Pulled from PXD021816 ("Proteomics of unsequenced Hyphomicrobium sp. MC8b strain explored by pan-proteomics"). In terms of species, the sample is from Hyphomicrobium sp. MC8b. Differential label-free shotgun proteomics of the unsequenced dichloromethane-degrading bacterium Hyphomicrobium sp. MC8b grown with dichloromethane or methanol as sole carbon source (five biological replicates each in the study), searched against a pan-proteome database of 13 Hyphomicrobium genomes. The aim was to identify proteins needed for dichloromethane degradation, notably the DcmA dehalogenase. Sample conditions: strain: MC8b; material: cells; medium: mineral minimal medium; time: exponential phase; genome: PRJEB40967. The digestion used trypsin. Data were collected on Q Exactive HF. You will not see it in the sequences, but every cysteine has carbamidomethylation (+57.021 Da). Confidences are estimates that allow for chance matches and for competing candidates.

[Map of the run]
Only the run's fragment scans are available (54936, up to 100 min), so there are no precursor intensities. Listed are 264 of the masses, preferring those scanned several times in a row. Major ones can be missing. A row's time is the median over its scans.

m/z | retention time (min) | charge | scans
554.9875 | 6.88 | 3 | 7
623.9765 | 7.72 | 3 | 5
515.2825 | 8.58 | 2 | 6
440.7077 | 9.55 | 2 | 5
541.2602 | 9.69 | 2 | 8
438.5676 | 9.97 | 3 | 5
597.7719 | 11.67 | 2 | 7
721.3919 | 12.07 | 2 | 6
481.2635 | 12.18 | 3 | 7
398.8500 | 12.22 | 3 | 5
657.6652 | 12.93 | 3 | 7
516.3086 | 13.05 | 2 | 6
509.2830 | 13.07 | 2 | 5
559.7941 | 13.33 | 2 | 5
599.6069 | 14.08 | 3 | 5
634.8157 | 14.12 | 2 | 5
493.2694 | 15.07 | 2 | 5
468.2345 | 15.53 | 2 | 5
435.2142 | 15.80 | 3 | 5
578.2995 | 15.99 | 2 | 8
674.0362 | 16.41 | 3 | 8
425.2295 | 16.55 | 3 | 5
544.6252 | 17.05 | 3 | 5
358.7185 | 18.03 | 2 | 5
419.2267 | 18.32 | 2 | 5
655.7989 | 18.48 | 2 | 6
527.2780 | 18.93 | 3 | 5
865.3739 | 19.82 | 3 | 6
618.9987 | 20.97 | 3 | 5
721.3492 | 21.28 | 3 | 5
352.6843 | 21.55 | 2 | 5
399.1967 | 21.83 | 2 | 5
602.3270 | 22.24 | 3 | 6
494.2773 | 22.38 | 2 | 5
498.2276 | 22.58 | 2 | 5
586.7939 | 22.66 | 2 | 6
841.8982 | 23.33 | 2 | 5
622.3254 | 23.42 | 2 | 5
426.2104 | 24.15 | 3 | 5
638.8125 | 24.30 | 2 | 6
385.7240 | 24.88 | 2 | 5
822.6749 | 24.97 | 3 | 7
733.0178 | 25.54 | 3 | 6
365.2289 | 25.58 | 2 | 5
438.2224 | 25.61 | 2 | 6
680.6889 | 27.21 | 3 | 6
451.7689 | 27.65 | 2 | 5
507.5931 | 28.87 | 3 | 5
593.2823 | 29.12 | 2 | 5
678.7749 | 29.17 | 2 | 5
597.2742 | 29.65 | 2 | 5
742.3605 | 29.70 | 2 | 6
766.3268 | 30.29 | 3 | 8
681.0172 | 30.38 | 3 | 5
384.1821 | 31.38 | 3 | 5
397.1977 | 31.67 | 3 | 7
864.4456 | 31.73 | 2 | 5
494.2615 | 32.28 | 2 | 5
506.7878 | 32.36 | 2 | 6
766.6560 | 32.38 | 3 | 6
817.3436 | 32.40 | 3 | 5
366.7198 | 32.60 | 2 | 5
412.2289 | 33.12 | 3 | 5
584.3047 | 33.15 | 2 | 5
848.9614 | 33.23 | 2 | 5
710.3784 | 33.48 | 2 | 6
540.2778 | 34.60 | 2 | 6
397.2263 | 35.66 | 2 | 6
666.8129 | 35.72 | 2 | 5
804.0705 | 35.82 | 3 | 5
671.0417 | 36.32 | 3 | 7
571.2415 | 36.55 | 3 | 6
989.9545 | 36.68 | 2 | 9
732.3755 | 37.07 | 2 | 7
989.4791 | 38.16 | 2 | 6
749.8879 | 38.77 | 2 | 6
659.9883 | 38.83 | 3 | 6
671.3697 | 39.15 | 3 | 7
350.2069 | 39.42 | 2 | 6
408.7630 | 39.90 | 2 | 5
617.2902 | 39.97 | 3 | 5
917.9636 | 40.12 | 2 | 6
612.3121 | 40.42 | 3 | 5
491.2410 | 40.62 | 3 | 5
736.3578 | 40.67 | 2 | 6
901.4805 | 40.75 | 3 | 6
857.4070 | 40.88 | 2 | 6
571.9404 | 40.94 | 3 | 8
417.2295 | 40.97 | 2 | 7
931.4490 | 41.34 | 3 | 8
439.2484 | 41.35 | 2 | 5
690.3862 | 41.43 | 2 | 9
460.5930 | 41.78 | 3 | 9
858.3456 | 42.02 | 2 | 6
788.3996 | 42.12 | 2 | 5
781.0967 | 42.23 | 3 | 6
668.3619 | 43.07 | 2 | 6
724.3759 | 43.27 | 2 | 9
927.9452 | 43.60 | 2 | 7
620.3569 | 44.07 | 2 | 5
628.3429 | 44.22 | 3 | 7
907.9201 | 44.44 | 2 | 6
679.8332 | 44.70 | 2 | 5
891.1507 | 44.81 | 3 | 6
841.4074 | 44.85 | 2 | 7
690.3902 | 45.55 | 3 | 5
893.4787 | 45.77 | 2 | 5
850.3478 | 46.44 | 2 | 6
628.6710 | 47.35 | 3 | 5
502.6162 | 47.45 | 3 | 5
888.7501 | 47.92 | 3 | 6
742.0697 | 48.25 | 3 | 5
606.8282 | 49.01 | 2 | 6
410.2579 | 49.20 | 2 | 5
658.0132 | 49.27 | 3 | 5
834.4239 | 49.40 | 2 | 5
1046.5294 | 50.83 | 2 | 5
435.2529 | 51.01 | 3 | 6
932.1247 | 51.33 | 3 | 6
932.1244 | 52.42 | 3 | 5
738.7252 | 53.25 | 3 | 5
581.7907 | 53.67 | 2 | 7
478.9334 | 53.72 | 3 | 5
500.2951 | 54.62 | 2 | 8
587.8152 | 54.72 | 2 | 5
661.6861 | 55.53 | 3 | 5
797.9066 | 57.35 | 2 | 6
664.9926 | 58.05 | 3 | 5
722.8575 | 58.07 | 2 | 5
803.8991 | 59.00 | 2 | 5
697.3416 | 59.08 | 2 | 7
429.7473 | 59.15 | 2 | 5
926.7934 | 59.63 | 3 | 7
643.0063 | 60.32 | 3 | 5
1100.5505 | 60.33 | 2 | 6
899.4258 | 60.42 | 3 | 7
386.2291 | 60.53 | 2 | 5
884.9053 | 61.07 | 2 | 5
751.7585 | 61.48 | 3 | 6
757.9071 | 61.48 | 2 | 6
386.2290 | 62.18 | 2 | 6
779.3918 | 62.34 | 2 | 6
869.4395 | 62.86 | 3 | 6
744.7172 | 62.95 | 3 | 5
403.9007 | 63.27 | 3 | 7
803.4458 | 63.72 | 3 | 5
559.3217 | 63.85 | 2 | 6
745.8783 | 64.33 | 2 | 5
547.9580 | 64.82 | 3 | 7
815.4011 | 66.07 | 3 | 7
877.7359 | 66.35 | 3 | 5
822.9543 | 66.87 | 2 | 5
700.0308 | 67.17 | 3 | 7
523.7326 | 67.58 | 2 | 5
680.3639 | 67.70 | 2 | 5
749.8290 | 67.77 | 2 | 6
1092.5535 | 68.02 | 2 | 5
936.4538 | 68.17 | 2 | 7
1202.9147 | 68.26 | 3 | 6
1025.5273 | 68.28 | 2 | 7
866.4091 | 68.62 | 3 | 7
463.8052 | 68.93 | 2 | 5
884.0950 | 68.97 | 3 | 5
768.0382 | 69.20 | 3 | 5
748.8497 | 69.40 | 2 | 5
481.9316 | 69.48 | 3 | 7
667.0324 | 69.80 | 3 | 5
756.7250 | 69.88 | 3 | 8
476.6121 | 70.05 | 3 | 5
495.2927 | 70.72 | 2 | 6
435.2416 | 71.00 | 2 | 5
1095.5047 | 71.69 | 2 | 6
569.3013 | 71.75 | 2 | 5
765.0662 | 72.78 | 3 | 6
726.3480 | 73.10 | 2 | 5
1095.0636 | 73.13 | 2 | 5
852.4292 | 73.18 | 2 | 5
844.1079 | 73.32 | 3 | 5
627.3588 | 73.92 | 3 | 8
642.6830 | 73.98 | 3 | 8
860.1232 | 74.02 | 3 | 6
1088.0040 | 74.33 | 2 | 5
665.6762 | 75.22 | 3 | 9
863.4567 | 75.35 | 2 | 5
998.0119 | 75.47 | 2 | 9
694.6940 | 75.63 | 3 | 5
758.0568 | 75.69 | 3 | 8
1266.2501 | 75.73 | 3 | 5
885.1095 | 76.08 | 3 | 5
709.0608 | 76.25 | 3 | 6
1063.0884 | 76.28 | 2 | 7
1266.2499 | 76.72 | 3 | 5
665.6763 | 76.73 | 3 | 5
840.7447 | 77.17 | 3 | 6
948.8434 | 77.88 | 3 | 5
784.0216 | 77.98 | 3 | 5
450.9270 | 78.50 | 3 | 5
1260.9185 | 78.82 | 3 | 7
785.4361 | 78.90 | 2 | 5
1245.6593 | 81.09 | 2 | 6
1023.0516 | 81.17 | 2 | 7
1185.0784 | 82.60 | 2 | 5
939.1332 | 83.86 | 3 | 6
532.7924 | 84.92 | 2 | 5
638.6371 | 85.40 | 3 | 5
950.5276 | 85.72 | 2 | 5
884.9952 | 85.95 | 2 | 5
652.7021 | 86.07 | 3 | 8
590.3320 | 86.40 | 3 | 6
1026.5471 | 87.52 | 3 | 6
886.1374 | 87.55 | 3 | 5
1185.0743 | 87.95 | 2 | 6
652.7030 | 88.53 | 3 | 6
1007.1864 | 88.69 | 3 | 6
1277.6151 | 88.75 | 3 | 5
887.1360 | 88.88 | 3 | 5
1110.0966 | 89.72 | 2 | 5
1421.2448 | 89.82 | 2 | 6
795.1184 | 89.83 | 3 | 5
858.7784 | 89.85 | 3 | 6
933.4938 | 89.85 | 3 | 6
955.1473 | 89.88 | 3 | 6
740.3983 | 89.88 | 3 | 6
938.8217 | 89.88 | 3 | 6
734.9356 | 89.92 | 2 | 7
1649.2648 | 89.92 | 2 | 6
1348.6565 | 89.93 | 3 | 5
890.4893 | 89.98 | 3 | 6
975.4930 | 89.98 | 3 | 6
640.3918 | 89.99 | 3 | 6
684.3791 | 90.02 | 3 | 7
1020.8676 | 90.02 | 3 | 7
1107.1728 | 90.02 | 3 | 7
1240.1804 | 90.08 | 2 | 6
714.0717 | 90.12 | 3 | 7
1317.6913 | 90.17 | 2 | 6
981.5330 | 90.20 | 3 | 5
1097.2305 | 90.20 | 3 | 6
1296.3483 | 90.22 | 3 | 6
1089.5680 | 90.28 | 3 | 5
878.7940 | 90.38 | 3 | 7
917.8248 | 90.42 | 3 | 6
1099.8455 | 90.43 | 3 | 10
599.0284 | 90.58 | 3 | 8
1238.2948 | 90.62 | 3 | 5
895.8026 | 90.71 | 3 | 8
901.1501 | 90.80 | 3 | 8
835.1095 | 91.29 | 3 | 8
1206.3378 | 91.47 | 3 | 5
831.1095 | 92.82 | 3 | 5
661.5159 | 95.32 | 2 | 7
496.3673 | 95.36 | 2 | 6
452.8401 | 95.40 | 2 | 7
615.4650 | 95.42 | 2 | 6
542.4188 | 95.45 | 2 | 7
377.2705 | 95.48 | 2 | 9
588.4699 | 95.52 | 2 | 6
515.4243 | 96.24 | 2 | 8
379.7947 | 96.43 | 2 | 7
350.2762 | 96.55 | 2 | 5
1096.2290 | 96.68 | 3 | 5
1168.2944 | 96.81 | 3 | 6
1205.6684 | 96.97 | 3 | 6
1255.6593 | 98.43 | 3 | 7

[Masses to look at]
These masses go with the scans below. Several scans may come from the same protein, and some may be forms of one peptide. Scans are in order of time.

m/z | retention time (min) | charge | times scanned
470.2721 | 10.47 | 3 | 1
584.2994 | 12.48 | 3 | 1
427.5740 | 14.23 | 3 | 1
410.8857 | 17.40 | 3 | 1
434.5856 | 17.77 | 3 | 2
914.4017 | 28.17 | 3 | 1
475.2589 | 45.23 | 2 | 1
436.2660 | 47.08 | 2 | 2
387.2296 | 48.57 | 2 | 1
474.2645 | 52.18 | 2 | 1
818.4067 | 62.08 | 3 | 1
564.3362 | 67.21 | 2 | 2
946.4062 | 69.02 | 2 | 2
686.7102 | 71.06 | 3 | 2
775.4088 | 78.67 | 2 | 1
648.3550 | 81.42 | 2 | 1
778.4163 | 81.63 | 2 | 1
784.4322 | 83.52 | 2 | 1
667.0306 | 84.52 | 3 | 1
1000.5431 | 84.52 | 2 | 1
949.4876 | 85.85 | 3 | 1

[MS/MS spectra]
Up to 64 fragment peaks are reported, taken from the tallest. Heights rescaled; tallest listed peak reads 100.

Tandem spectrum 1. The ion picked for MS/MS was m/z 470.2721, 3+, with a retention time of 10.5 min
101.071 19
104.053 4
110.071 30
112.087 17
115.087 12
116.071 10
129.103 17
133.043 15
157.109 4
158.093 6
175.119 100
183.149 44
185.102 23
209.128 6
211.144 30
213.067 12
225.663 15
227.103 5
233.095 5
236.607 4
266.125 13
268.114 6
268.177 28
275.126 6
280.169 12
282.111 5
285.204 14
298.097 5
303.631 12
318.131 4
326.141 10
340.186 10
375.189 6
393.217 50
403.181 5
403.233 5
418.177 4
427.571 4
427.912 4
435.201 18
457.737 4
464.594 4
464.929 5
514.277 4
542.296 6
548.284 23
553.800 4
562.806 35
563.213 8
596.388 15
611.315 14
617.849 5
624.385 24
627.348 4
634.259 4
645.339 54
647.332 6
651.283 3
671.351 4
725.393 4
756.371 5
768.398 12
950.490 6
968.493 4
Top candidate: KRPIEPERIDR [99%]
From: Transcriptional repressor NrdR (nrdR, A0A1I7NF97, Hyphomicrobium facile)
Identified fragments:
101.071 19 n/a
104.053 4 n/a
110.071 30 n/a
112.087 17 immonium R-NH3
115.087 12 n/a
116.071 10 n/a
129.103 17 n/a
133.043 15 n/a
157.109 4 y1-H2O
158.093 6 y1-NH3
175.119 100 y1
183.149 44 n/a
185.102 23 n/a
209.128 6 n/a
211.144 30 n/a
213.067 12 n/a
225.663 15 n/a
227.103 5 n/a
233.095 5 n/a
236.607 4 n/a
266.125 13 n/a
268.114 6 n/a
268.177 28 b2-NH3
275.126 6 n/a
280.169 12 y4++
282.111 5 n/a
285.204 14 b2
298.097 5 n/a
303.631 12 n/a
318.131 4 n/a
326.141 10 n/a
340.186 10 int PIE
375.189 6 n/a
393.217 50 y6++
403.181 5 n/a
403.233 5 y3
418.177 4 n/a
427.571 4 y10+++
427.912 4 n/a
435.201 18 n/a
457.737 4 y7++
464.594 4 precursor-NH3+++
464.929 5 precursor-NH3+++ iso1
514.277 4 y8++
542.296 6 n/a
548.284 23 n/a
553.800 4 y9-H2O++
562.806 35 y9++
563.213 8 n/a
596.388 15 a5
611.315 14 int PERID
617.849 5 b10++
624.385 24 b5
627.348 4 n/a
634.259 4 n/a
645.339 54 n/a
647.332 6 n/a
651.283 3 n/a
671.351 4 y5-NH3
725.393 4 n/a
756.371 5 n/a
768.398 12 y6-NH3
950.490 6 n/a
968.493 4 n/a
Another precursor seems to contribute: AGHHCAQPLMER [z=3] - 266.125 b3, 403.181 b4, 435.201 y3, 548.284 y4, 563.213 b5, 645.339 y5

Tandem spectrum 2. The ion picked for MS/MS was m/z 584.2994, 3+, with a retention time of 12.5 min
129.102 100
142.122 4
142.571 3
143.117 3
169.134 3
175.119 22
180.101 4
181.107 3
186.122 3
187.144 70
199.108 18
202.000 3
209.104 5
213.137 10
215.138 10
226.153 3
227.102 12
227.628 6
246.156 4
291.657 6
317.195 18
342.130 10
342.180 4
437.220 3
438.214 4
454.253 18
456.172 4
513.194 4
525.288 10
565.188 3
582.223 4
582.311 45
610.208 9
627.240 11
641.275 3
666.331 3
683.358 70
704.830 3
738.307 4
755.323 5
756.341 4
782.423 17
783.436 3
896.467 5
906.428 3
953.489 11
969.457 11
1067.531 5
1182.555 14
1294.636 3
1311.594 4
Top candidate: unidentified

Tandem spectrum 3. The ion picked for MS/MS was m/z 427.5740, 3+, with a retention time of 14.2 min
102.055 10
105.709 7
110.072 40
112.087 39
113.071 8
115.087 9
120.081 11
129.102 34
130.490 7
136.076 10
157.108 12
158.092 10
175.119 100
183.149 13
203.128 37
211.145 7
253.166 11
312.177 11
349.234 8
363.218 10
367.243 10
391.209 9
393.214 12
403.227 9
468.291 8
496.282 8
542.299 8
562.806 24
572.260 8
Compared with scan 1, the neutral mass is about 128.09 Da lighter. Recurring here: scan 1's y1, y3, y6++ and y9++. Moved by the same mass: that scan's b5 to 496.282 (b4 here).
Top candidate: RPIEPERIDR [99%]
From: Transcriptional repressor NrdR (nrdR, A0A1I7NF97, Hyphomicrobium facile)
Identified fragments:
102.055 10 immonium E
105.709 7 n/a
110.072 40 n/a
112.087 39 immonium R-NH3
113.071 8 n/a
115.087 9 n/a
120.081 11 n/a
129.102 34 n/a
130.490 7 n/a
136.076 10 n/a
157.108 12 y1-H2O
158.092 10 y1-NH3
175.119 100 y1
183.149 13 n/a
203.128 37 n/a
211.145 7 n/a
253.166 11 n/a
312.177 11 n/a
349.234 8 b3-H2O
363.218 10 n/a
367.243 10 b3
391.209 9 n/a
393.214 12 y6++
403.227 9 y3
468.291 8 a4
496.282 8 b4
542.299 8 y4-NH3
562.806 24 y9++
572.260 8 n/a

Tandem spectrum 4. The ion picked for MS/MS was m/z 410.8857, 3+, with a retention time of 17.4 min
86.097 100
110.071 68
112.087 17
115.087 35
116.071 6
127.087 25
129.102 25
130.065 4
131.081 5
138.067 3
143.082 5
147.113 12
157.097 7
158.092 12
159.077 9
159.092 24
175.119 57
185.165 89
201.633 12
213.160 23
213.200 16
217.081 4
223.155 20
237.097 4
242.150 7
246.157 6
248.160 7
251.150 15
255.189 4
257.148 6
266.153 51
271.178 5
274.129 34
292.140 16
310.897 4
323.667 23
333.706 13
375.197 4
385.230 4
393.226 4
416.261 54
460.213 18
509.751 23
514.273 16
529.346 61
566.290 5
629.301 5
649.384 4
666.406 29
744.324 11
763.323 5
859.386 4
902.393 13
Top candidate: none found

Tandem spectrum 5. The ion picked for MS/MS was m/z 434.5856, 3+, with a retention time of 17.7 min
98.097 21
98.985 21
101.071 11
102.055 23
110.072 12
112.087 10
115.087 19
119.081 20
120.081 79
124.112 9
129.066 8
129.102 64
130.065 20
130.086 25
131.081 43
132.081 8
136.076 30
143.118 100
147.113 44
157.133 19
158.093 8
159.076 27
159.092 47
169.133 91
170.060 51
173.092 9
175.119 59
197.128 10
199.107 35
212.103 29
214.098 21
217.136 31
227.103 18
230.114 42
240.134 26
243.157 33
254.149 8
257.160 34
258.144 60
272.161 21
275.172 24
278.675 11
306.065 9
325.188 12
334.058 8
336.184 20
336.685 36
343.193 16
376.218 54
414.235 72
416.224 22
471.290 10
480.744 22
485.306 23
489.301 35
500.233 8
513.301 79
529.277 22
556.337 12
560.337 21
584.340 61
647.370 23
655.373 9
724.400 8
Top candidate: TGVKVAVVDQTGK [55%]
From: Small ribosomal subunit protein bS1 (SAMN04488557_2482, A0A1I7NK54, Hyphomicrobium facile), if the peptide is right
Identified fragments:
98.097 21 n/a
98.985 21 n/a
101.071 11 immonium Q
102.055 23 n/a
110.072 12 n/a
112.087 10 n/a
115.087 19 n/a
119.081 20 n/a
120.081 79 n/a
124.112 9 n/a
129.066 8 n/a
129.102 64 y1-H2O
130.065 20 n/a
130.086 25 y1-NH3
131.081 43 a2
132.081 8 n/a
136.076 30 n/a
143.118 100 n/a
147.113 44 y1
157.133 19 n/a
158.093 8 n/a
159.076 27 b2
159.092 47 n/a
169.133 91 n/a
170.060 51 n/a
173.092 9 n/a
175.119 59 n/a
197.128 10 n/a
199.107 35 n/a
212.103 29 n/a
214.098 21 n/a
217.136 31 n/a
227.103 18 n/a
230.114 42 n/a
240.134 26 b3-H2O
243.157 33 b5++
254.149 8 n/a
257.160 34 n/a
258.144 60 b3
272.161 21 n/a
275.172 24 n/a
278.675 11 b6++
306.065 9 n/a
325.188 12 n/a
334.058 8 n/a
336.184 20 n/a
336.685 36 n/a
343.193 16 n/a
376.218 54 n/a
414.235 72 n/a
416.224 22 n/a
471.290 10 n/a
480.744 22 n/a
485.306 23 b5
489.301 35 n/a
500.233 8 n/a
513.301 79 n/a
529.277 22 n/a
556.337 12 n/a
560.337 21 n/a
584.340 61 n/a
647.370 23 n/a
655.373 9 n/a
724.400 8 n/a

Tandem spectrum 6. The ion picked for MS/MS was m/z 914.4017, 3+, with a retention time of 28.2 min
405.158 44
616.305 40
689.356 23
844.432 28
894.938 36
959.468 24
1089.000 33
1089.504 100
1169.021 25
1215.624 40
Top candidate: unidentified

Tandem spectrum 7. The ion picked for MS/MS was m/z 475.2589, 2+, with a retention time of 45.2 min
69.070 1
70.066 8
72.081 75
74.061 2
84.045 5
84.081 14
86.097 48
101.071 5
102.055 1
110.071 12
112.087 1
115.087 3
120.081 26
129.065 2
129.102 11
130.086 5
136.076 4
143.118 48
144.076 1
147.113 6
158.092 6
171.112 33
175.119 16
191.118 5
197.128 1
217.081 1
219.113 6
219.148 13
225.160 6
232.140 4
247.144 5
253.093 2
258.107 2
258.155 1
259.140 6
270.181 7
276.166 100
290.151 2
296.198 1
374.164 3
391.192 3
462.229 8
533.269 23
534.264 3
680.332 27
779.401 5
Top candidate: GLVFAADTR [99%]
From: Putative proteasome-type protease (SAMN04488557_3095, A0A1I7NRR3, Hyphomicrobium facile)
Identified fragments:
69.070 1 n/a
70.066 8 n/a
72.081 75 immonium V
74.061 2 immonium T
84.045 5 n/a
84.081 14 n/a
86.097 48 immonium L/I
101.071 5 n/a
102.055 1 n/a
110.071 12 n/a
112.087 1 immonium R-NH3
115.087 3 n/a
120.081 26 immonium F
129.065 2 n/a
129.102 11 n/a
130.086 5 n/a
136.076 4 n/a
143.118 48 a2
144.076 1 n/a
147.113 6 n/a
158.092 6 y1-NH3
171.112 33 b2
175.119 16 y1
191.118 5 int FA-CO
197.128 1 n/a
217.081 1 int DT
219.113 6 int FA
219.148 13 int VF-CO
225.160 6 n/a
232.140 4 n/a
247.144 5 int VF
253.093 2 n/a
258.107 2 int AAD
258.155 1 y2-H2O
259.140 6 y2-NH3
270.181 7 b3
276.166 100 y2
290.151 2 int FAA
296.198 1 n/a
374.164 3 y3-NH3
391.192 3 y3
462.229 8 y4
533.269 23 y5
534.264 3 n/a
680.332 27 y6
779.401 5 y7

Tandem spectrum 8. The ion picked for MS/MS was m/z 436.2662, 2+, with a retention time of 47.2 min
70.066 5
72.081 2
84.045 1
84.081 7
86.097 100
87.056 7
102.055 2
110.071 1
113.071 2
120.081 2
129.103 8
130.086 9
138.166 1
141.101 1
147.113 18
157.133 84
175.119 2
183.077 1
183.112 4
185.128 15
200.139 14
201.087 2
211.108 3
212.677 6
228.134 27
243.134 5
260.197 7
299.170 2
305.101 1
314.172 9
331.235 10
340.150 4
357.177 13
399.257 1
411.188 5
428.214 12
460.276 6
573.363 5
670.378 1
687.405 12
Top candidate: ALNLEALK [50%] or ALNLEAIK [50%]
These differ only by I and L, which have the same mass.
From: UDP-glucose 6-dehydrogenase (SAMN04488557_3021, A0A1I7NR37, Hyphomicrobium facile)
Identified fragments (top candidate):
70.066 5 n/a
72.081 2 n/a
84.045 1 immonium E-H2O
84.081 7 immonium K-NH3
86.097 100 immonium L/I
87.056 7 immonium N
102.055 2 immonium E
110.071 1 n/a
113.071 2 n/a
120.081 2 n/a
129.103 8 y1-H2O
130.086 9 y1-NH3
138.166 1 n/a
141.101 1 n/a
147.113 18 y1
157.133 84 a2
175.119 2 n/a
183.077 1 int EA-H2O
183.112 4 n/a
185.128 15 b2
200.139 14 int LN-CO
201.087 2 int EA
211.108 3 n/a
212.677 6 n/a
228.134 27 int LN
243.134 5 int LE
260.197 7 y2
299.170 2 b3
305.101 1 n/a
314.172 9 int LEA
331.235 10 y3
340.150 4 n/a
357.177 13 int NLE
399.257 1 n/a
411.188 5 n/a
428.214 12 int NLEA
460.276 6 y4
573.363 5 y5
670.378 1 y6-NH3
687.405 12 y6

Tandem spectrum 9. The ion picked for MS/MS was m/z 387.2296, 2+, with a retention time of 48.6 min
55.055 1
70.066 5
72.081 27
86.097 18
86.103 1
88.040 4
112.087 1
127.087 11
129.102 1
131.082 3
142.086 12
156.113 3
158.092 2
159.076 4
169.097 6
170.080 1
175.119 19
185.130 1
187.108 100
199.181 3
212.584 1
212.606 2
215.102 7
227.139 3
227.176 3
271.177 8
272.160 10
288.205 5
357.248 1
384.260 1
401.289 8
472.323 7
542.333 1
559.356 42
Top candidate: DVSALIR [90%]
From: UDP-glucose 6-dehydrogenase (SAMN04488557_3021, A0A1I7NR37, Hyphomicrobium facile)
Identified fragments:
55.055 1 n/a
70.066 5 n/a
72.081 27 immonium V
86.097 18 immonium L/I
86.103 1 n/a
88.040 4 a1
112.087 1 immonium R-NH3
127.087 11 n/a
129.102 1 n/a
131.082 3 int SA-CO
142.086 12 n/a
156.113 3 n/a
158.092 2 y1-NH3
159.076 4 int SA
169.097 6 n/a
170.080 1 n/a
175.119 19 y1
185.130 1 int AL
187.108 100 a2
199.181 3 int LI-CO
212.584 1 n/a
212.606 2 n/a
215.102 7 b2
227.139 3 n/a
227.176 3 int LI
271.177 8 y2-NH3
272.160 10 int SAL
288.205 5 y2
357.248 1 n/a
384.260 1 y3-NH3
401.289 8 y3
472.323 7 y4
542.333 1 y5-NH3
559.356 42 y5

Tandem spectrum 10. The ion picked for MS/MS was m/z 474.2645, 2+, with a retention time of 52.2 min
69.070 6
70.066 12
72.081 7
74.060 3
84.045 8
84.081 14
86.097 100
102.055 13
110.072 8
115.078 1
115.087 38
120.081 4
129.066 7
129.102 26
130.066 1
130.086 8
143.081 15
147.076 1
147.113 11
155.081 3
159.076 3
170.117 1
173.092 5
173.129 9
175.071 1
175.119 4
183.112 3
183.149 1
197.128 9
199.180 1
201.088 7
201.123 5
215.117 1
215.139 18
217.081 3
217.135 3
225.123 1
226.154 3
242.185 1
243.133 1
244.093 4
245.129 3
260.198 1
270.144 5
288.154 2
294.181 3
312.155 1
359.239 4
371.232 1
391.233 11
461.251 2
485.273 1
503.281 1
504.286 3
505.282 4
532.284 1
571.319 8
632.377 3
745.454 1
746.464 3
Top candidate: ISELNPFK [75%]
From: Pyrrolo-quinoline quinone (HYPDE_27778, N0BAT3, Hyphomicrobium denitrificans), if the peptide is right
Identified fragments:
69.070 6 n/a
70.066 12 immonium P
72.081 7 n/a
74.060 3 n/a
84.045 8 immonium E-H2O
84.081 14 immonium K-NH3
86.097 100 immonium L/I
102.055 13 immonium E
110.072 8 n/a
115.078 1 n/a
115.087 38 n/a
120.081 4 immonium F
129.066 7 n/a
129.102 26 y1-H2O
130.066 1 n/a
130.086 8 y1-NH3
143.081 15 n/a
147.076 1 n/a
147.113 11 y1
155.081 3 n/a
159.076 3 n/a
170.117 1 n/a
173.092 5 n/a
173.129 9 a2
175.071 1 n/a
175.119 4 n/a
183.112 3 b2-H2O
183.149 1 n/a
197.128 9 n/a
199.180 1 n/a
201.088 7 n/a
201.123 5 b2
215.117 1 n/a
215.139 18 n/a
217.081 3 n/a
217.135 3 n/a
225.123 1 n/a
226.154 3 n/a
242.185 1 n/a
243.133 1 n/a
244.093 4 n/a
245.129 3 n/a
260.198 1 n/a
270.144 5 n/a
288.154 2 n/a
294.181 3 y2
312.155 1 b3-H2O
359.239 4 n/a
371.232 1 n/a
391.233 11 y3
461.251 2 n/a
485.273 1 n/a
503.281 1 n/a
504.286 3 n/a
505.282 4 y4
532.284 1 n/a
571.319 8 n/a
632.377 3 n/a
745.454 1 n/a
746.464 3 n/a

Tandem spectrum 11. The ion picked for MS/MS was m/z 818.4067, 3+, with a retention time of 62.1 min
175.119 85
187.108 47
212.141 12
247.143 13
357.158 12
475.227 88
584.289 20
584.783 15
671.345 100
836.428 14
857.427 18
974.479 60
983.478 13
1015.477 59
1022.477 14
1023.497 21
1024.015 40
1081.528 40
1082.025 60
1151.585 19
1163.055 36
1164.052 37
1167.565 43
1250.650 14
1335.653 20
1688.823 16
Top candidate: KYDVSFSLGDGLRPGSIADANDR [90%]
From: Phosphomethylpyrimidine synthase (thiC, N0BE30, Hyphomicrobium denitrificans)
Identified fragments:
175.119 85 y1
187.108 47 int VS
212.141 12 n/a
247.143 13 n/a
357.158 12 n/a
475.227 88 y4
584.289 20 n/a
584.783 15 n/a
671.345 100 y13++
836.428 14 n/a
857.427 18 y17++
974.479 60 y19++
983.478 13 n/a
1015.477 59 y10
1022.477 14 n/a
1023.497 21 n/a
1024.015 40 y20++
1081.528 40 y21++
1082.025 60 y21++ iso1
1151.585 19 n/a
1163.055 36 y22++
1164.052 37 n/a
1167.565 43 n/a
1250.650 14 n/a
1335.653 20 n/a
1688.823 16 n/a

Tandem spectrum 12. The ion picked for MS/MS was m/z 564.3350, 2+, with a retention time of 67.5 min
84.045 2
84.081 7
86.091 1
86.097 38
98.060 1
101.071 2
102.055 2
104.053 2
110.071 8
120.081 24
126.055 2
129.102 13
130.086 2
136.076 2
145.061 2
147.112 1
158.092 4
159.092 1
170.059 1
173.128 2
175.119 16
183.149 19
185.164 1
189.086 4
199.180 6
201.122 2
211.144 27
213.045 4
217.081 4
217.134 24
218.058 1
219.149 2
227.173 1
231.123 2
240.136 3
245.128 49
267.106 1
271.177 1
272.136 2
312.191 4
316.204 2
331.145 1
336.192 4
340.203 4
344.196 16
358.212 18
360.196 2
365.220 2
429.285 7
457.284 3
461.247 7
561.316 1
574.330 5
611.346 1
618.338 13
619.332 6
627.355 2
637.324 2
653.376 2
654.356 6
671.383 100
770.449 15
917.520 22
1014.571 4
Top candidate: LPFVPLTANR [99%]
From: Phosphomethylpyrimidine synthase (thiC, N0BE30, Hyphomicrobium denitrificans)
Identified fragments:
84.045 2 n/a
84.081 7 n/a
86.091 1 n/a
86.097 38 immonium L/I
98.060 1 n/a
101.071 2 n/a
102.055 2 n/a
104.053 2 n/a
110.071 8 n/a
120.081 24 immonium F
126.055 2 n/a
129.102 13 n/a
130.086 2 n/a
136.076 2 n/a
145.061 2 n/a
147.112 1 n/a
158.092 4 y1-NH3
159.092 1 n/a
170.059 1 n/a
173.128 2 n/a
175.119 16 y1
183.149 19 a2
185.164 1 n/a
189.086 4 n/a
199.180 6 n/a
201.122 2 n/a
211.144 27 b2
213.045 4 n/a
217.081 4 n/a
217.134 24 int PF-CO
218.058 1 n/a
219.149 2 n/a
227.173 1 n/a
231.123 2 n/a
240.136 3 n/a
245.128 49 int PF
267.106 1 n/a
271.177 1 n/a
272.136 2 y2-NH3
312.191 4 int PLT
316.204 2 n/a
331.145 1 n/a
336.192 4 y6++
340.203 4 b3-H2O
344.196 16 int PFV
358.212 18 b3
360.196 2 y3
365.220 2 n/a
429.285 7 a4
457.284 3 b4
461.247 7 y4
561.316 1 n/a
574.330 5 y5
611.346 1 n/a
618.338 13 n/a
619.332 6 n/a
627.355 2 n/a
637.324 2 n/a
653.376 2 y6-H2O
654.356 6 y6-NH3
671.383 100 y6
770.449 15 y7
917.520 22 y8
1014.571 4 y9

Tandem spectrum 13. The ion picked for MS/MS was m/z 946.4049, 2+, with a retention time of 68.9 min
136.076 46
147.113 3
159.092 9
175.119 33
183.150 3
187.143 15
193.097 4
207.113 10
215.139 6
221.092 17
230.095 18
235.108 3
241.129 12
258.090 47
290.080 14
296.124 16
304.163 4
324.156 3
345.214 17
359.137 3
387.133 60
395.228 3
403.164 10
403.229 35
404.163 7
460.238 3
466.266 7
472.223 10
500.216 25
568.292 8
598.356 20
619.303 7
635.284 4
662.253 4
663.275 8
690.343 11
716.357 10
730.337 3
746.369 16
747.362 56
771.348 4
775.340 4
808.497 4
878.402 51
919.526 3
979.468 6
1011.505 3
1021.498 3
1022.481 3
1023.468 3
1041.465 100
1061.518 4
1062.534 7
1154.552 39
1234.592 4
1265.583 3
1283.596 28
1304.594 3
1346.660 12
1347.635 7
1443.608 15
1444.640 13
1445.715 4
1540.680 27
Top candidate: YGMPCEIYMGATDVER [99%]
Identified fragments:
136.076 46 immonium Y
147.113 3 n/a
159.092 9 n/a
175.119 33 y1
183.150 3 n/a
187.143 15 n/a
193.097 4 a2
207.113 10 n/a
215.139 6 n/a
221.092 17 b2
230.095 18 int PC-CO
235.108 3 n/a
241.129 12 n/a
258.090 47 int PC
290.080 14 int CE
296.124 16 n/a
304.163 4 y2
324.156 3 n/a
345.214 17 n/a
359.137 3 n/a
387.133 60 int PCE
395.228 3 n/a
403.164 10 int CEI
403.229 35 y3
404.163 7 n/a
460.238 3 n/a
466.266 7 n/a
472.223 10 n/a
500.216 25 int PCEI
568.292 8 n/a
598.356 20 n/a
619.303 7 y5
635.284 4 n/a
662.253 4 n/a
663.275 8 n/a
690.343 11 y6
716.357 10 n/a
730.337 3 y7-NH3
746.369 16 n/a
747.362 56 y7
771.348 4 n/a
775.340 4 n/a
808.497 4 n/a
878.402 51 y8
919.526 3 n/a
979.468 6 n/a
1011.505 3 n/a
1021.498 3 n/a
1022.481 3 n/a
1023.468 3 n/a
1041.465 100 y9
1061.518 4 n/a
1062.534 7 n/a
1154.552 39 y10
1234.592 4 n/a
1265.583 3 y11-H2O
1283.596 28 y11
1304.594 3 n/a
1346.660 12 n/a
1347.635 7 n/a
1443.608 15 n/a
1444.640 13 n/a
1445.715 4 n/a
1540.680 27 y13

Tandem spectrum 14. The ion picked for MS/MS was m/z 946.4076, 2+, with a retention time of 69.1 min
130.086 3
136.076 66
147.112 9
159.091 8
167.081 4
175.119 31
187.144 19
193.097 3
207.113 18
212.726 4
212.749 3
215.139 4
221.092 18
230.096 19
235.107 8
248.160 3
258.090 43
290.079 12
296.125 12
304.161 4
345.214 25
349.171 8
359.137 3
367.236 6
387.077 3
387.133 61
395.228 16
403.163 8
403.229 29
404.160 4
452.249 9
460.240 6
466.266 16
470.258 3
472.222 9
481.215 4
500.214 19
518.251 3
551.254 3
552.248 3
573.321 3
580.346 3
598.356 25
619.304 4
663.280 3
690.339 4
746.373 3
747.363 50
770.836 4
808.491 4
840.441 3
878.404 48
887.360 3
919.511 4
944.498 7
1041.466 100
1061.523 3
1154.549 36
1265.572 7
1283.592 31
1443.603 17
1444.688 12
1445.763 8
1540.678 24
Same precursor as scan 13 and at about the same time. The peaks in common include scan 13's y5, y6, y7, y8, y9, y10, y11 and y13.
Top candidate: YGMPCEIYMGATDVER [99%]
Identified fragments:
130.086 3 n/a
136.076 66 immonium Y
147.112 9 n/a
159.091 8 n/a
167.081 4 n/a
175.119 31 y1
187.144 19 n/a
193.097 3 a2
207.113 18 n/a
212.726 4 n/a
212.749 3 n/a
215.139 4 n/a
221.092 18 b2
230.096 19 int PC-CO
235.107 8 n/a
248.160 3 n/a
258.090 43 int PC
290.079 12 int CE
296.125 12 n/a
304.161 4 y2
345.214 25 n/a
349.171 8 n/a
359.137 3 n/a
367.236 6 n/a
387.077 3 n/a
387.133 61 int PCE
395.228 16 n/a
403.163 8 int CEI
403.229 29 y3
404.160 4 n/a
452.249 9 n/a
460.240 6 n/a
466.266 16 n/a
470.258 3 n/a
472.222 9 n/a
481.215 4 n/a
500.214 19 int PCEI
518.251 3 y4
551.254 3 n/a
552.248 3 n/a
573.321 3 n/a
580.346 3 n/a
598.356 25 n/a
619.304 4 y5
663.280 3 int PCEIY
690.339 4 y6
746.373 3 n/a
747.363 50 y7
770.836 4 y13++
808.491 4 n/a
840.441 3 n/a
878.404 48 y8
887.360 3 n/a
919.511 4 n/a
944.498 7 n/a
1041.466 100 y9
1061.523 3 n/a
1154.549 36 y10
1265.572 7 y11-H2O
1283.592 31 y11
1443.603 17 n/a
1444.688 12 n/a
1445.763 8 n/a
1540.678 24 y13

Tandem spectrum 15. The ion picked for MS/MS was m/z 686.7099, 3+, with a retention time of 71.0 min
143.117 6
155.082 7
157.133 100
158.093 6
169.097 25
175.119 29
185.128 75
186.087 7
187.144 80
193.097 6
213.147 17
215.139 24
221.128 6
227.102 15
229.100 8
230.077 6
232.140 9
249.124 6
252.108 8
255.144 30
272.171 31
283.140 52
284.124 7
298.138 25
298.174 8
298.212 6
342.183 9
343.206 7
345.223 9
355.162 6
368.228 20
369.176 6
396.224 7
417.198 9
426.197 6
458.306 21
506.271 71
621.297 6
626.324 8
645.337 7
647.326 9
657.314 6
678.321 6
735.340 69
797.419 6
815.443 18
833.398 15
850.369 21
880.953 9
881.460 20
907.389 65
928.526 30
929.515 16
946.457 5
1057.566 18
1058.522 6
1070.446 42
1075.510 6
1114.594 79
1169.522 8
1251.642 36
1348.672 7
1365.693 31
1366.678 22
Top candidate: AIIPANINHGELEPMIIGR [99%]
From: Phosphomethylpyrimidine synthase (thiC, N0BE30, Hyphomicrobium denitrificans)
Identified fragments:
143.117 6 n/a
155.082 7 n/a
157.133 100 a2
158.093 6 y1-NH3
169.097 25 n/a
175.119 29 y1
185.128 75 b2
186.087 7 n/a
187.144 80 n/a
193.097 6 n/a
213.147 17 n/a
215.139 24 n/a
221.128 6 n/a
227.102 15 n/a
229.100 8 n/a
230.077 6 n/a
232.140 9 y2
249.124 6 n/a
252.108 8 n/a
255.144 30 n/a
272.171 31 n/a
283.140 52 int PAN
284.124 7 n/a
298.138 25 n/a
298.174 8 n/a
298.212 6 b3
342.183 9 int PMI
343.206 7 n/a
345.223 9 y3
355.162 6 n/a
368.228 20 n/a
369.176 6 n/a
396.224 7 int IPAN
417.198 9 n/a
426.197 6 n/a
458.306 21 y4
506.271 71 n/a
621.297 6 n/a
626.324 8 y11++
645.337 7 n/a
647.326 9 int PANINH
657.314 6 n/a
678.321 6 n/a
735.340 69 n/a
797.419 6 n/a
815.443 18 y7
833.398 15 n/a
850.369 21 n/a
880.953 9 y16++
881.460 20 n/a
907.389 65 n/a
928.526 30 y8
929.515 16 n/a
946.457 5 n/a
1057.566 18 y9
1058.522 6 n/a
1070.446 42 n/a
1075.510 6 n/a
1114.594 79 y10
1169.522 8 n/a
1251.642 36 y11
1348.672 7 y12-NH3
1365.693 31 y12
1366.678 22 n/a

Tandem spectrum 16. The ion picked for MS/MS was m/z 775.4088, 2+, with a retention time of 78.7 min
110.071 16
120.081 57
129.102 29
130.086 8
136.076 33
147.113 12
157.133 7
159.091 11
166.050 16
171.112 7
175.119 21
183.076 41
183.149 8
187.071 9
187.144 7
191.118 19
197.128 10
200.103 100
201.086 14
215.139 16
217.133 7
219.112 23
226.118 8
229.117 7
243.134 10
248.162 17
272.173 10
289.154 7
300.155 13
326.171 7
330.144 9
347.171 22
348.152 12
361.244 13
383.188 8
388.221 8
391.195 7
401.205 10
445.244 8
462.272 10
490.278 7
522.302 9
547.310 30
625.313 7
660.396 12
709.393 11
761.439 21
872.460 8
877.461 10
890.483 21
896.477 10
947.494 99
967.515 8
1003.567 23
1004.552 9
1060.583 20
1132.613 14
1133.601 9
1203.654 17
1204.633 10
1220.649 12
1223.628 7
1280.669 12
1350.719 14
Top candidate: AQFAELETLGELTK [99%]
From: Phosphomethylpyrimidine synthase (thiC, N0BE30, Hyphomicrobium denitrificans)
Identified fragments:
110.071 16 n/a
120.081 57 immonium F
129.102 29 y1-H2O
130.086 8 y1-NH3
136.076 33 n/a
147.113 12 y1
157.133 7 n/a
159.091 11 n/a
166.050 16 n/a
171.112 7 int LG
175.119 21 n/a
183.076 41 b2-NH3
183.149 8 n/a
187.071 9 int GE
187.144 7 int TL-CO
191.118 19 int FA-CO
197.128 10 int TL-H2O
200.103 100 b2
201.086 14 int AE
215.139 16 int TL
217.133 7 n/a
219.112 23 int FA
226.118 8 n/a
229.117 7 n/a
243.134 10 int EL
248.162 17 y2
272.173 10 n/a
289.154 7 n/a
300.155 13 int LGE
326.171 7 n/a
330.144 9 b3-NH3
347.171 22 b3
348.152 12 int FAE
361.244 13 y3
383.188 8 n/a
388.221 8 n/a
391.195 7 n/a
401.205 10 int ETLG
445.244 8 n/a
462.272 10 n/a
490.278 7 n/a
522.302 9 n/a
547.310 30 y5
625.313 7 n/a
660.396 12 y6
709.393 11 n/a
761.439 21 y7
872.460 8 y8-H2O
877.461 10 n/a
890.483 21 y8
896.477 10 n/a
947.494 99 n/a
967.515 8 n/a
1003.567 23 y9
1004.552 9 n/a
1060.583 20 n/a
1132.613 14 y10
1133.601 9 n/a
1203.654 17 y11
1204.633 10 n/a
1220.649 12 n/a
1223.628 7 n/a
1280.669 12 n/a
1350.719 14 y12

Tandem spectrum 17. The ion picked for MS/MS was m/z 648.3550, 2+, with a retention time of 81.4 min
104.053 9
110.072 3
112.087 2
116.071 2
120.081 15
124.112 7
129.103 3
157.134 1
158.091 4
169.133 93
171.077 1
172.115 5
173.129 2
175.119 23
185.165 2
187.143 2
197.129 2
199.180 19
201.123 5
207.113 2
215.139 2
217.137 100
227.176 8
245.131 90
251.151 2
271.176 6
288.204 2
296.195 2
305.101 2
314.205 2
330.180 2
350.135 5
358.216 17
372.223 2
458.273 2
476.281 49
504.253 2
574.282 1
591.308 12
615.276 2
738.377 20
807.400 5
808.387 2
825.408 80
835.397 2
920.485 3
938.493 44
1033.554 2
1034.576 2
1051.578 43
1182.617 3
Top candidate: LMLLSFDSTLR [99%]
From: Putative proteasome-type protease (SAMN04488557_3095, A0A1I7NRR3, Hyphomicrobium facile)
Identified fragments:
104.053 9 immonium M
110.072 3 n/a
112.087 2 immonium R-NH3
116.071 2 n/a
120.081 15 immonium F
124.112 7 n/a
129.103 3 n/a
157.134 1 n/a
158.091 4 y1-NH3
169.133 93 n/a
171.077 1 n/a
172.115 5 n/a
173.129 2 int LS-CO
175.119 23 y1
185.165 2 n/a
187.143 2 int TL-CO
197.129 2 int TL-H2O
199.180 19 int LL-CO
201.123 5 int LS
207.113 2 n/a
215.139 2 int TL
217.137 100 a2
227.176 8 int LL
245.131 90 b2
251.151 2 n/a
271.176 6 y2-NH3
288.204 2 y2
296.195 2 int LLS-H2O
305.101 2 n/a
314.205 2 int LLS
330.180 2 n/a
350.135 5 int SFD
358.216 17 b3
372.223 2 y3-NH3
458.273 2 y4-H2O
476.281 49 y4
504.253 2 n/a
574.282 1 y5-NH3
591.308 12 y5
615.276 2 n/a
738.377 20 y6
807.400 5 y7-H2O
808.387 2 y7-NH3
825.408 80 y7
835.397 2 n/a
920.485 3 y8-H2O
938.493 44 y8
1033.554 2 n/a
1034.576 2 n/a
1051.578 43 y9
1182.617 3 y10

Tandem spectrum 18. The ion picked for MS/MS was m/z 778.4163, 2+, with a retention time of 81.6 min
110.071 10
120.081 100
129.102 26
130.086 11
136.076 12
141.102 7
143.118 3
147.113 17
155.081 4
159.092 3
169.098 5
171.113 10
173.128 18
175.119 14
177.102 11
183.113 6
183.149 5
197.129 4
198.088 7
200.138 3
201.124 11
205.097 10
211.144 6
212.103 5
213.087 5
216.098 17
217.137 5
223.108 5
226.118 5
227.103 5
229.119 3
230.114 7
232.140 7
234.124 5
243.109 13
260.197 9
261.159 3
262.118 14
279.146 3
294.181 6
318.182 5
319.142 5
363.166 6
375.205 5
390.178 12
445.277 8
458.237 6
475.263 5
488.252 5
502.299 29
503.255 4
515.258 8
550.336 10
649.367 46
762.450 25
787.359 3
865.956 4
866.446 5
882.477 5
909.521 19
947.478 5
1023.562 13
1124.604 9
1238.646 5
Top candidate: LGFNTNFIFGGQIK [99%]
From: Putative proteasome-type protease (SAMN04488557_3095, A0A1I7NRR3, Hyphomicrobium facile)
Identified fragments:
110.071 10 n/a
120.081 100 immonium F
129.102 26 y1-H2O
130.086 11 y1-NH3
136.076 12 n/a
141.102 7 n/a
143.118 3 a2
147.113 17 y1
155.081 4 n/a
159.092 3 n/a
169.098 5 n/a
171.113 10 b2
173.128 18 n/a
175.119 14 n/a
177.102 11 int GF-CO
183.113 6 n/a
183.149 5 n/a
197.129 4 n/a
198.088 7 int NT-H2O
200.138 3 n/a
201.124 11 n/a
205.097 10 int GF
211.144 6 n/a
212.103 5 n/a
213.087 5 n/a
216.098 17 int NT
217.137 5 n/a
223.108 5 n/a
226.118 5 n/a
227.103 5 n/a
229.119 3 n/a
230.114 7 n/a
232.140 7 n/a
234.124 5 int FN-CO
243.109 13 int GGQ
260.197 9 y2
261.159 3 int FI
262.118 14 int FN
279.146 3 n/a
294.181 6 n/a
318.182 5 b3
319.142 5 int GFN
363.166 6 int FNT
375.205 5 int NFI
390.178 12 int FGGQ
445.277 8 y4
458.237 6 n/a
475.263 5 n/a
488.252 5 n/a
502.299 29 y5
503.255 4 n/a
515.258 8 b5-H2O
550.336 10 n/a
649.367 46 y6
762.450 25 y7
787.359 3 n/a
865.956 4 n/a
866.446 5 n/a
882.477 5 n/a
909.521 19 y8
947.478 5 n/a
1023.562 13 y9
1124.604 9 y10
1238.646 5 y11

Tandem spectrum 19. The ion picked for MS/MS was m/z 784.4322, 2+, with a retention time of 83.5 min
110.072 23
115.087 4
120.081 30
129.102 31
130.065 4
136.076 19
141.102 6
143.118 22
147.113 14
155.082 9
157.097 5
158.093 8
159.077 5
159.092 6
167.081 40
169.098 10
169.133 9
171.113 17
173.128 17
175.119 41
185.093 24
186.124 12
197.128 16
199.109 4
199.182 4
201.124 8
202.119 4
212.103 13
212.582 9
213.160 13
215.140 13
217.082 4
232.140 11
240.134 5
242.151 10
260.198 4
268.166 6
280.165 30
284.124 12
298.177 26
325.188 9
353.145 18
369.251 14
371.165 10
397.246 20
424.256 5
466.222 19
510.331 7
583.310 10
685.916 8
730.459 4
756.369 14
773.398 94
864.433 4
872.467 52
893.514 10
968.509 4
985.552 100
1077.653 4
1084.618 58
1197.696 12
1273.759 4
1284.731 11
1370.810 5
Top candidate: DAPSLVIVPMLQER [99%]
From: UDP-glucose 6-dehydrogenase (SAMN04488557_3021, A0A1I7NR37, Hyphomicrobium facile)
Identified fragments:
110.072 23 n/a
115.087 4 n/a
120.081 30 n/a
129.102 31 n/a
130.065 4 n/a
136.076 19 n/a
141.102 6 int AP-CO
143.118 22 n/a
147.113 14 n/a
155.082 9 n/a
157.097 5 int PS-CO
158.093 8 y1-NH3
159.077 5 a2
159.092 6 n/a
167.081 40 int PS-H2O
169.098 10 int AP
169.133 9 int VP-CO
171.113 17 n/a
173.128 17 int SL-CO
175.119 41 y1
185.093 24 int PS
186.124 12 n/a
197.128 16 int VP
199.109 4 n/a
199.182 4 n/a
201.124 8 int SL
202.119 4 n/a
212.103 13 n/a
212.582 9 n/a
213.160 13 int LV
215.140 13 n/a
217.082 4 n/a
232.140 11 n/a
240.134 5 n/a
242.151 10 int LQ
260.198 4 n/a
268.166 6 n/a
280.165 30 int PSL-H2O
284.124 12 b3
298.177 26 int PSL
325.188 9 n/a
353.145 18 b4-H2O
369.251 14 n/a
371.165 10 n/a
397.246 20 int PSLV
424.256 5 n/a
466.222 19 n/a
510.331 7 int PSLVI
583.310 10 b6
685.916 8 n/a
730.459 4 n/a
756.369 14 y6-NH3
773.398 94 y6
864.433 4 n/a
872.467 52 y7
893.514 10 n/a
968.509 4 n/a
985.552 100 y8
1077.653 4 n/a
1084.618 58 y9
1197.696 12 y10
1273.759 4 n/a
1284.731 11 y11
1370.810 5 n/a

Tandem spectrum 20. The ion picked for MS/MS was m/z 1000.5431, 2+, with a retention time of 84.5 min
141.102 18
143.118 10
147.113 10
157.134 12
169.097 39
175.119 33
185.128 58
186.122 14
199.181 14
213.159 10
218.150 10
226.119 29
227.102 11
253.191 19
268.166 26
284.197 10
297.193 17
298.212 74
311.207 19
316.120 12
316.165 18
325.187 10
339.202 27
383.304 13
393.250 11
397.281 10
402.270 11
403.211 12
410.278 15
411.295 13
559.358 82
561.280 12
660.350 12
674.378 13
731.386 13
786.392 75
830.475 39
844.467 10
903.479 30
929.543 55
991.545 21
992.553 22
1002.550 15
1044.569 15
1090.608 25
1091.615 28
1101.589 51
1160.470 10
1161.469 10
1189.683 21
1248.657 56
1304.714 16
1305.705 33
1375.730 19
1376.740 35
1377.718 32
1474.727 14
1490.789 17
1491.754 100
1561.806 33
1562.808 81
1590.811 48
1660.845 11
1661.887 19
Top candidate: LGPAVADADVVFLAVGTPMR at M+1 [99%]
From: UDP-glucose 6-dehydrogenase (SAMN04488557_3021, A0A1I7NR37, Hyphomicrobium facile)
Identified fragments:
141.102 18 n/a
143.118 10 a2
147.113 10 n/a
157.134 12 n/a
169.097 39 n/a
175.119 33 y1
185.128 58 n/a
186.122 14 n/a
199.181 14 n/a
213.159 10 n/a
218.150 10 n/a
226.119 29 n/a
227.102 11 n/a
253.191 19 n/a
268.166 26 b3
284.197 10 n/a
297.193 17 n/a
298.212 74 n/a
311.207 19 a4
316.120 12 n/a
316.165 18 n/a
325.187 10 n/a
339.202 27 b4
383.304 13 n/a
393.250 11 n/a
397.281 10 n/a
402.270 11 n/a
403.211 12 y3
410.278 15 n/a
411.295 13 n/a
559.358 82 n/a
561.280 12 y5
660.350 12 y6
674.378 13 n/a
731.386 13 y7
786.392 75 n/a
830.475 39 n/a
844.467 10 y8
903.479 30 n/a
929.543 55 n/a
991.545 21 y9
992.553 22 y9 iso1
1002.550 15 n/a
1044.569 15 n/a
1090.608 25 y10
1091.615 28 y10 iso1
1101.589 51 n/a
1160.470 10 n/a
1161.469 10 n/a
1189.683 21 y11
1248.657 56 n/a
1304.714 16 y12
1305.705 33 n/a
1375.730 19 y13
1376.740 35 y13 iso1
1377.718 32 n/a
1474.727 14 n/a
1490.789 17 y14
1491.754 100 n/a
1561.806 33 y15
1562.808 81 y15 iso1
1590.811 48 n/a
1660.845 11 y16
1661.887 19 n/a

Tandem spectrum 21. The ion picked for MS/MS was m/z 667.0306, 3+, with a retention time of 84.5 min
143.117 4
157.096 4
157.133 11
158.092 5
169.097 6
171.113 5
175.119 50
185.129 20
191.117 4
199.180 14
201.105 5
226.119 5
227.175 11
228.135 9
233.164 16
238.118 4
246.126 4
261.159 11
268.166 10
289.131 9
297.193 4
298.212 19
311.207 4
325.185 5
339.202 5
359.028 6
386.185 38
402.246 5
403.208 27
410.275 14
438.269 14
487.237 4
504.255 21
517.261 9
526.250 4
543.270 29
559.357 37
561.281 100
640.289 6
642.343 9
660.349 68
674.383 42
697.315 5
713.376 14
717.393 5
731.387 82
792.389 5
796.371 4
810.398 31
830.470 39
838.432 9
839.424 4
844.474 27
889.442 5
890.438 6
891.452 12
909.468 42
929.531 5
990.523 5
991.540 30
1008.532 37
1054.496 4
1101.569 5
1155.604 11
Top candidate: LGPAVADADVVFLAVGTPMR [99%]
From: UDP-glucose 6-dehydrogenase (SAMN04488557_3021, A0A1I7NR37, Hyphomicrobium facile)
Identified fragments:
143.117 4 a2
157.096 4 int VG
157.133 11 int LA-CO
158.092 5 y1-NH3
169.097 6 int PA
171.113 5 b2
175.119 50 y1
185.129 20 int LA
191.117 4 n/a
199.180 14 n/a
201.105 5 n/a
226.119 5 int GPA
227.175 11 n/a
228.135 9 int AVG
233.164 16 int FL-CO
238.118 4 n/a
246.126 4 n/a
261.159 11 int FL
268.166 10 b3
289.131 9 y2-NH3
297.193 4 n/a
298.212 19 n/a
311.207 4 a4
325.185 5 int GPAV
339.202 5 b4
359.028 6 n/a
386.185 38 y3-NH3
402.246 5 n/a
403.208 27 y3
410.275 14 a5
438.269 14 b5
487.237 4 y4-NH3
504.255 21 y4
517.261 9 n/a
526.250 4 n/a
543.270 29 y5-H2O
559.357 37 n/a
561.281 100 y5
640.289 6 n/a
642.343 9 y6-H2O
660.349 68 y6
674.383 42 n/a
697.315 5 n/a
713.376 14 y7-H2O
717.393 5 n/a
731.387 82 y7
792.389 5 b9-H2O
796.371 4 n/a
810.398 31 b9
830.470 39 n/a
838.432 9 n/a
839.424 4 n/a
844.474 27 y8
889.442 5 n/a
890.438 6 n/a
891.452 12 b10-H2O
909.468 42 b10
929.531 5 n/a
990.523 5 b11-H2O
991.540 30 y9
1008.532 37 b11
1054.496 4 n/a
1101.569 5 n/a
1155.604 11 b12

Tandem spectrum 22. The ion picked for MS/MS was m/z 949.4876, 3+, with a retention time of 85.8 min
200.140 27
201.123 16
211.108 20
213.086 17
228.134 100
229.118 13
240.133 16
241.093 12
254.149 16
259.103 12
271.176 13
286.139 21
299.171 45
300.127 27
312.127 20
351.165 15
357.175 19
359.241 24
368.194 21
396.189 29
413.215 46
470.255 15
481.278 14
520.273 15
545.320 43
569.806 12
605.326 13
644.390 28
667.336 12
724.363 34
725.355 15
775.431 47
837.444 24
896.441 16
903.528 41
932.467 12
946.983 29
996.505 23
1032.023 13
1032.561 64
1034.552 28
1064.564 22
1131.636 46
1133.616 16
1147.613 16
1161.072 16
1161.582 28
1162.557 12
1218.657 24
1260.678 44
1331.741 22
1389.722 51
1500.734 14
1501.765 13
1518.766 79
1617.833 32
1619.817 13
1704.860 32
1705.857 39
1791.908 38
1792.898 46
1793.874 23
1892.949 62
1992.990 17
Top candidate: INANIGNSAVTSSVEEEVEKMVWAIR [99%]
From: Phosphomethylpyrimidine synthase (thiC, N0BE30, Hyphomicrobium denitrificans)
Identified fragments:
200.140 27 a2
201.123 16 int VT
211.108 20 b2-NH3
213.086 17 n/a
228.134 100 b2
229.118 13 int VE
240.133 16 n/a
241.093 12 int GNS-H2O
254.149 16 n/a
259.103 12 int GNS
271.176 13 a3
286.139 21 n/a
299.171 45 b3
300.127 27 n/a
312.127 20 n/a
351.165 15 n/a
357.175 19 n/a
359.241 24 y3
368.194 21 n/a
396.189 29 b4-NH3
413.215 46 b4
470.255 15 n/a
481.278 14 n/a
520.273 15 n/a
545.320 43 y4
569.806 12 n/a
605.326 13 n/a
644.390 28 y5
667.336 12 n/a
724.363 34 n/a
725.355 15 n/a
775.431 47 y6
837.444 24 n/a
896.441 16 y15++
903.528 41 y7
932.467 12 n/a
946.983 29 y16++
996.505 23 y17++
1032.023 13 y18++
1032.561 64 y8
1034.552 28 n/a
1064.564 22 n/a
1131.636 46 y9
1133.616 16 n/a
1147.613 16 n/a
1161.072 16 y21++
1161.582 28 y21++ iso1
1162.557 12 n/a
1218.657 24 n/a
1260.678 44 y10
1331.741 22 n/a
1389.722 51 y11
1500.734 14 n/a
1501.765 13 n/a
1518.766 79 y12
1617.833 32 y13
1619.817 13 n/a
1704.860 32 y14
1705.857 39 y14 iso1
1791.908 38 y15
1792.898 46 y15 iso1
1793.874 23 n/a
1892.949 62 y16
1992.990 17 n/a

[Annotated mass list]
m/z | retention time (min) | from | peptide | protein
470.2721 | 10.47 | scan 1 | KRPIEPERIDR | nrdR
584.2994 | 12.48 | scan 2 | no label | -
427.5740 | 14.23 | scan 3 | RPIEPERIDR | nrdR
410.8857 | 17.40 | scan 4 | no label | -
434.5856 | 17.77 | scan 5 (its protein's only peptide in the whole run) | TGVKVAVVDQTGK (uncertain) | Small ribosomal subunit protein bS1 (A0A1I7NK54), if the peptide is right (rests on one peptide)
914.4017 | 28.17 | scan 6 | no label | -
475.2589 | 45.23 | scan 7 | GLVFAADTR | Putative proteasome-type protease (A0A1I7NRR3)
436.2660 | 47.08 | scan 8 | ALNLEALK (I or L uncertain) | UDP-glucose 6-dehydrogenase (A0A1I7NR37)
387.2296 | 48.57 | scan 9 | DVSALIR | UDP-glucose 6-dehydrogenase (A0A1I7NR37)
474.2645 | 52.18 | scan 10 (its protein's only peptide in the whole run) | ISELNPFK (uncertain) | Pyrrolo-quinoline quinone (N0BAT3), if the peptide is right (rests on one peptide)
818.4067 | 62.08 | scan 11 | KYDVSFSLGDGLRPGSIADANDR | thiC
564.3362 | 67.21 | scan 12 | LPFVPLTANR | thiC
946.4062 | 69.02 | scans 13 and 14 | YGMPCEIYMGATDVER | -
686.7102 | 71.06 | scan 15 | AIIPANINHGELEPMIIGR | thiC
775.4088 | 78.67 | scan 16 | AQFAELETLGELTK | thiC
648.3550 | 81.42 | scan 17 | LMLLSFDSTLR | Putative proteasome-type protease (A0A1I7NRR3)
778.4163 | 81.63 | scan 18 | LGFNTNFIFGGQIK | Putative proteasome-type protease (A0A1I7NRR3)
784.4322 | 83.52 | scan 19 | DAPSLVIVPMLQER | UDP-glucose 6-dehydrogenase (A0A1I7NR37)
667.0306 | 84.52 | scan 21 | LGPAVADADVVFLAVGTPMR | UDP-glucose 6-dehydrogenase (A0A1I7NR37)
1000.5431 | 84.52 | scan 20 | LGPAVADADVVFLAVGTPMR at M+1 | UDP-glucose 6-dehydrogenase (A0A1I7NR37)
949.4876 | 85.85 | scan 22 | INANIGNSAVTSSVEEEVEKMVWAIR | thiC

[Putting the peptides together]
- Scans 1 and 3: 2 peptides of Transcriptional repressor NrdR (nrdR, A0A1I7NF97, Hyphomicrobium facile). These scans cover residues 76-86 of its 175 residues.
- Scans 7, 17 and 18: 3 peptides of Putative proteasome-type protease (SAMN04488557_3095, A0A1I7NRR3, Hyphomicrobium facile). These scans cover residues 12-20, 112-125 and 178-188 of its 245 residues.
- Scans 8, 9, 19, 20 and 21: 4 peptides of UDP-glucose 6-dehydrogenase (SAMN04488557_3021, A0A1I7NR37, Hyphomicrobium facile). These scans cover residues 70-89, 267-273, 332-345 and 394-401 of its 459 residues.
- Scans 11, 12, 15, 16 and 22: 5 peptides of Phosphomethylpyrimidine synthase (thiC, N0BE30, Hyphomicrobium denitrificans). These scans cover residues 269-287, 293-318, 395-404 and 442-478 of its 689 residues.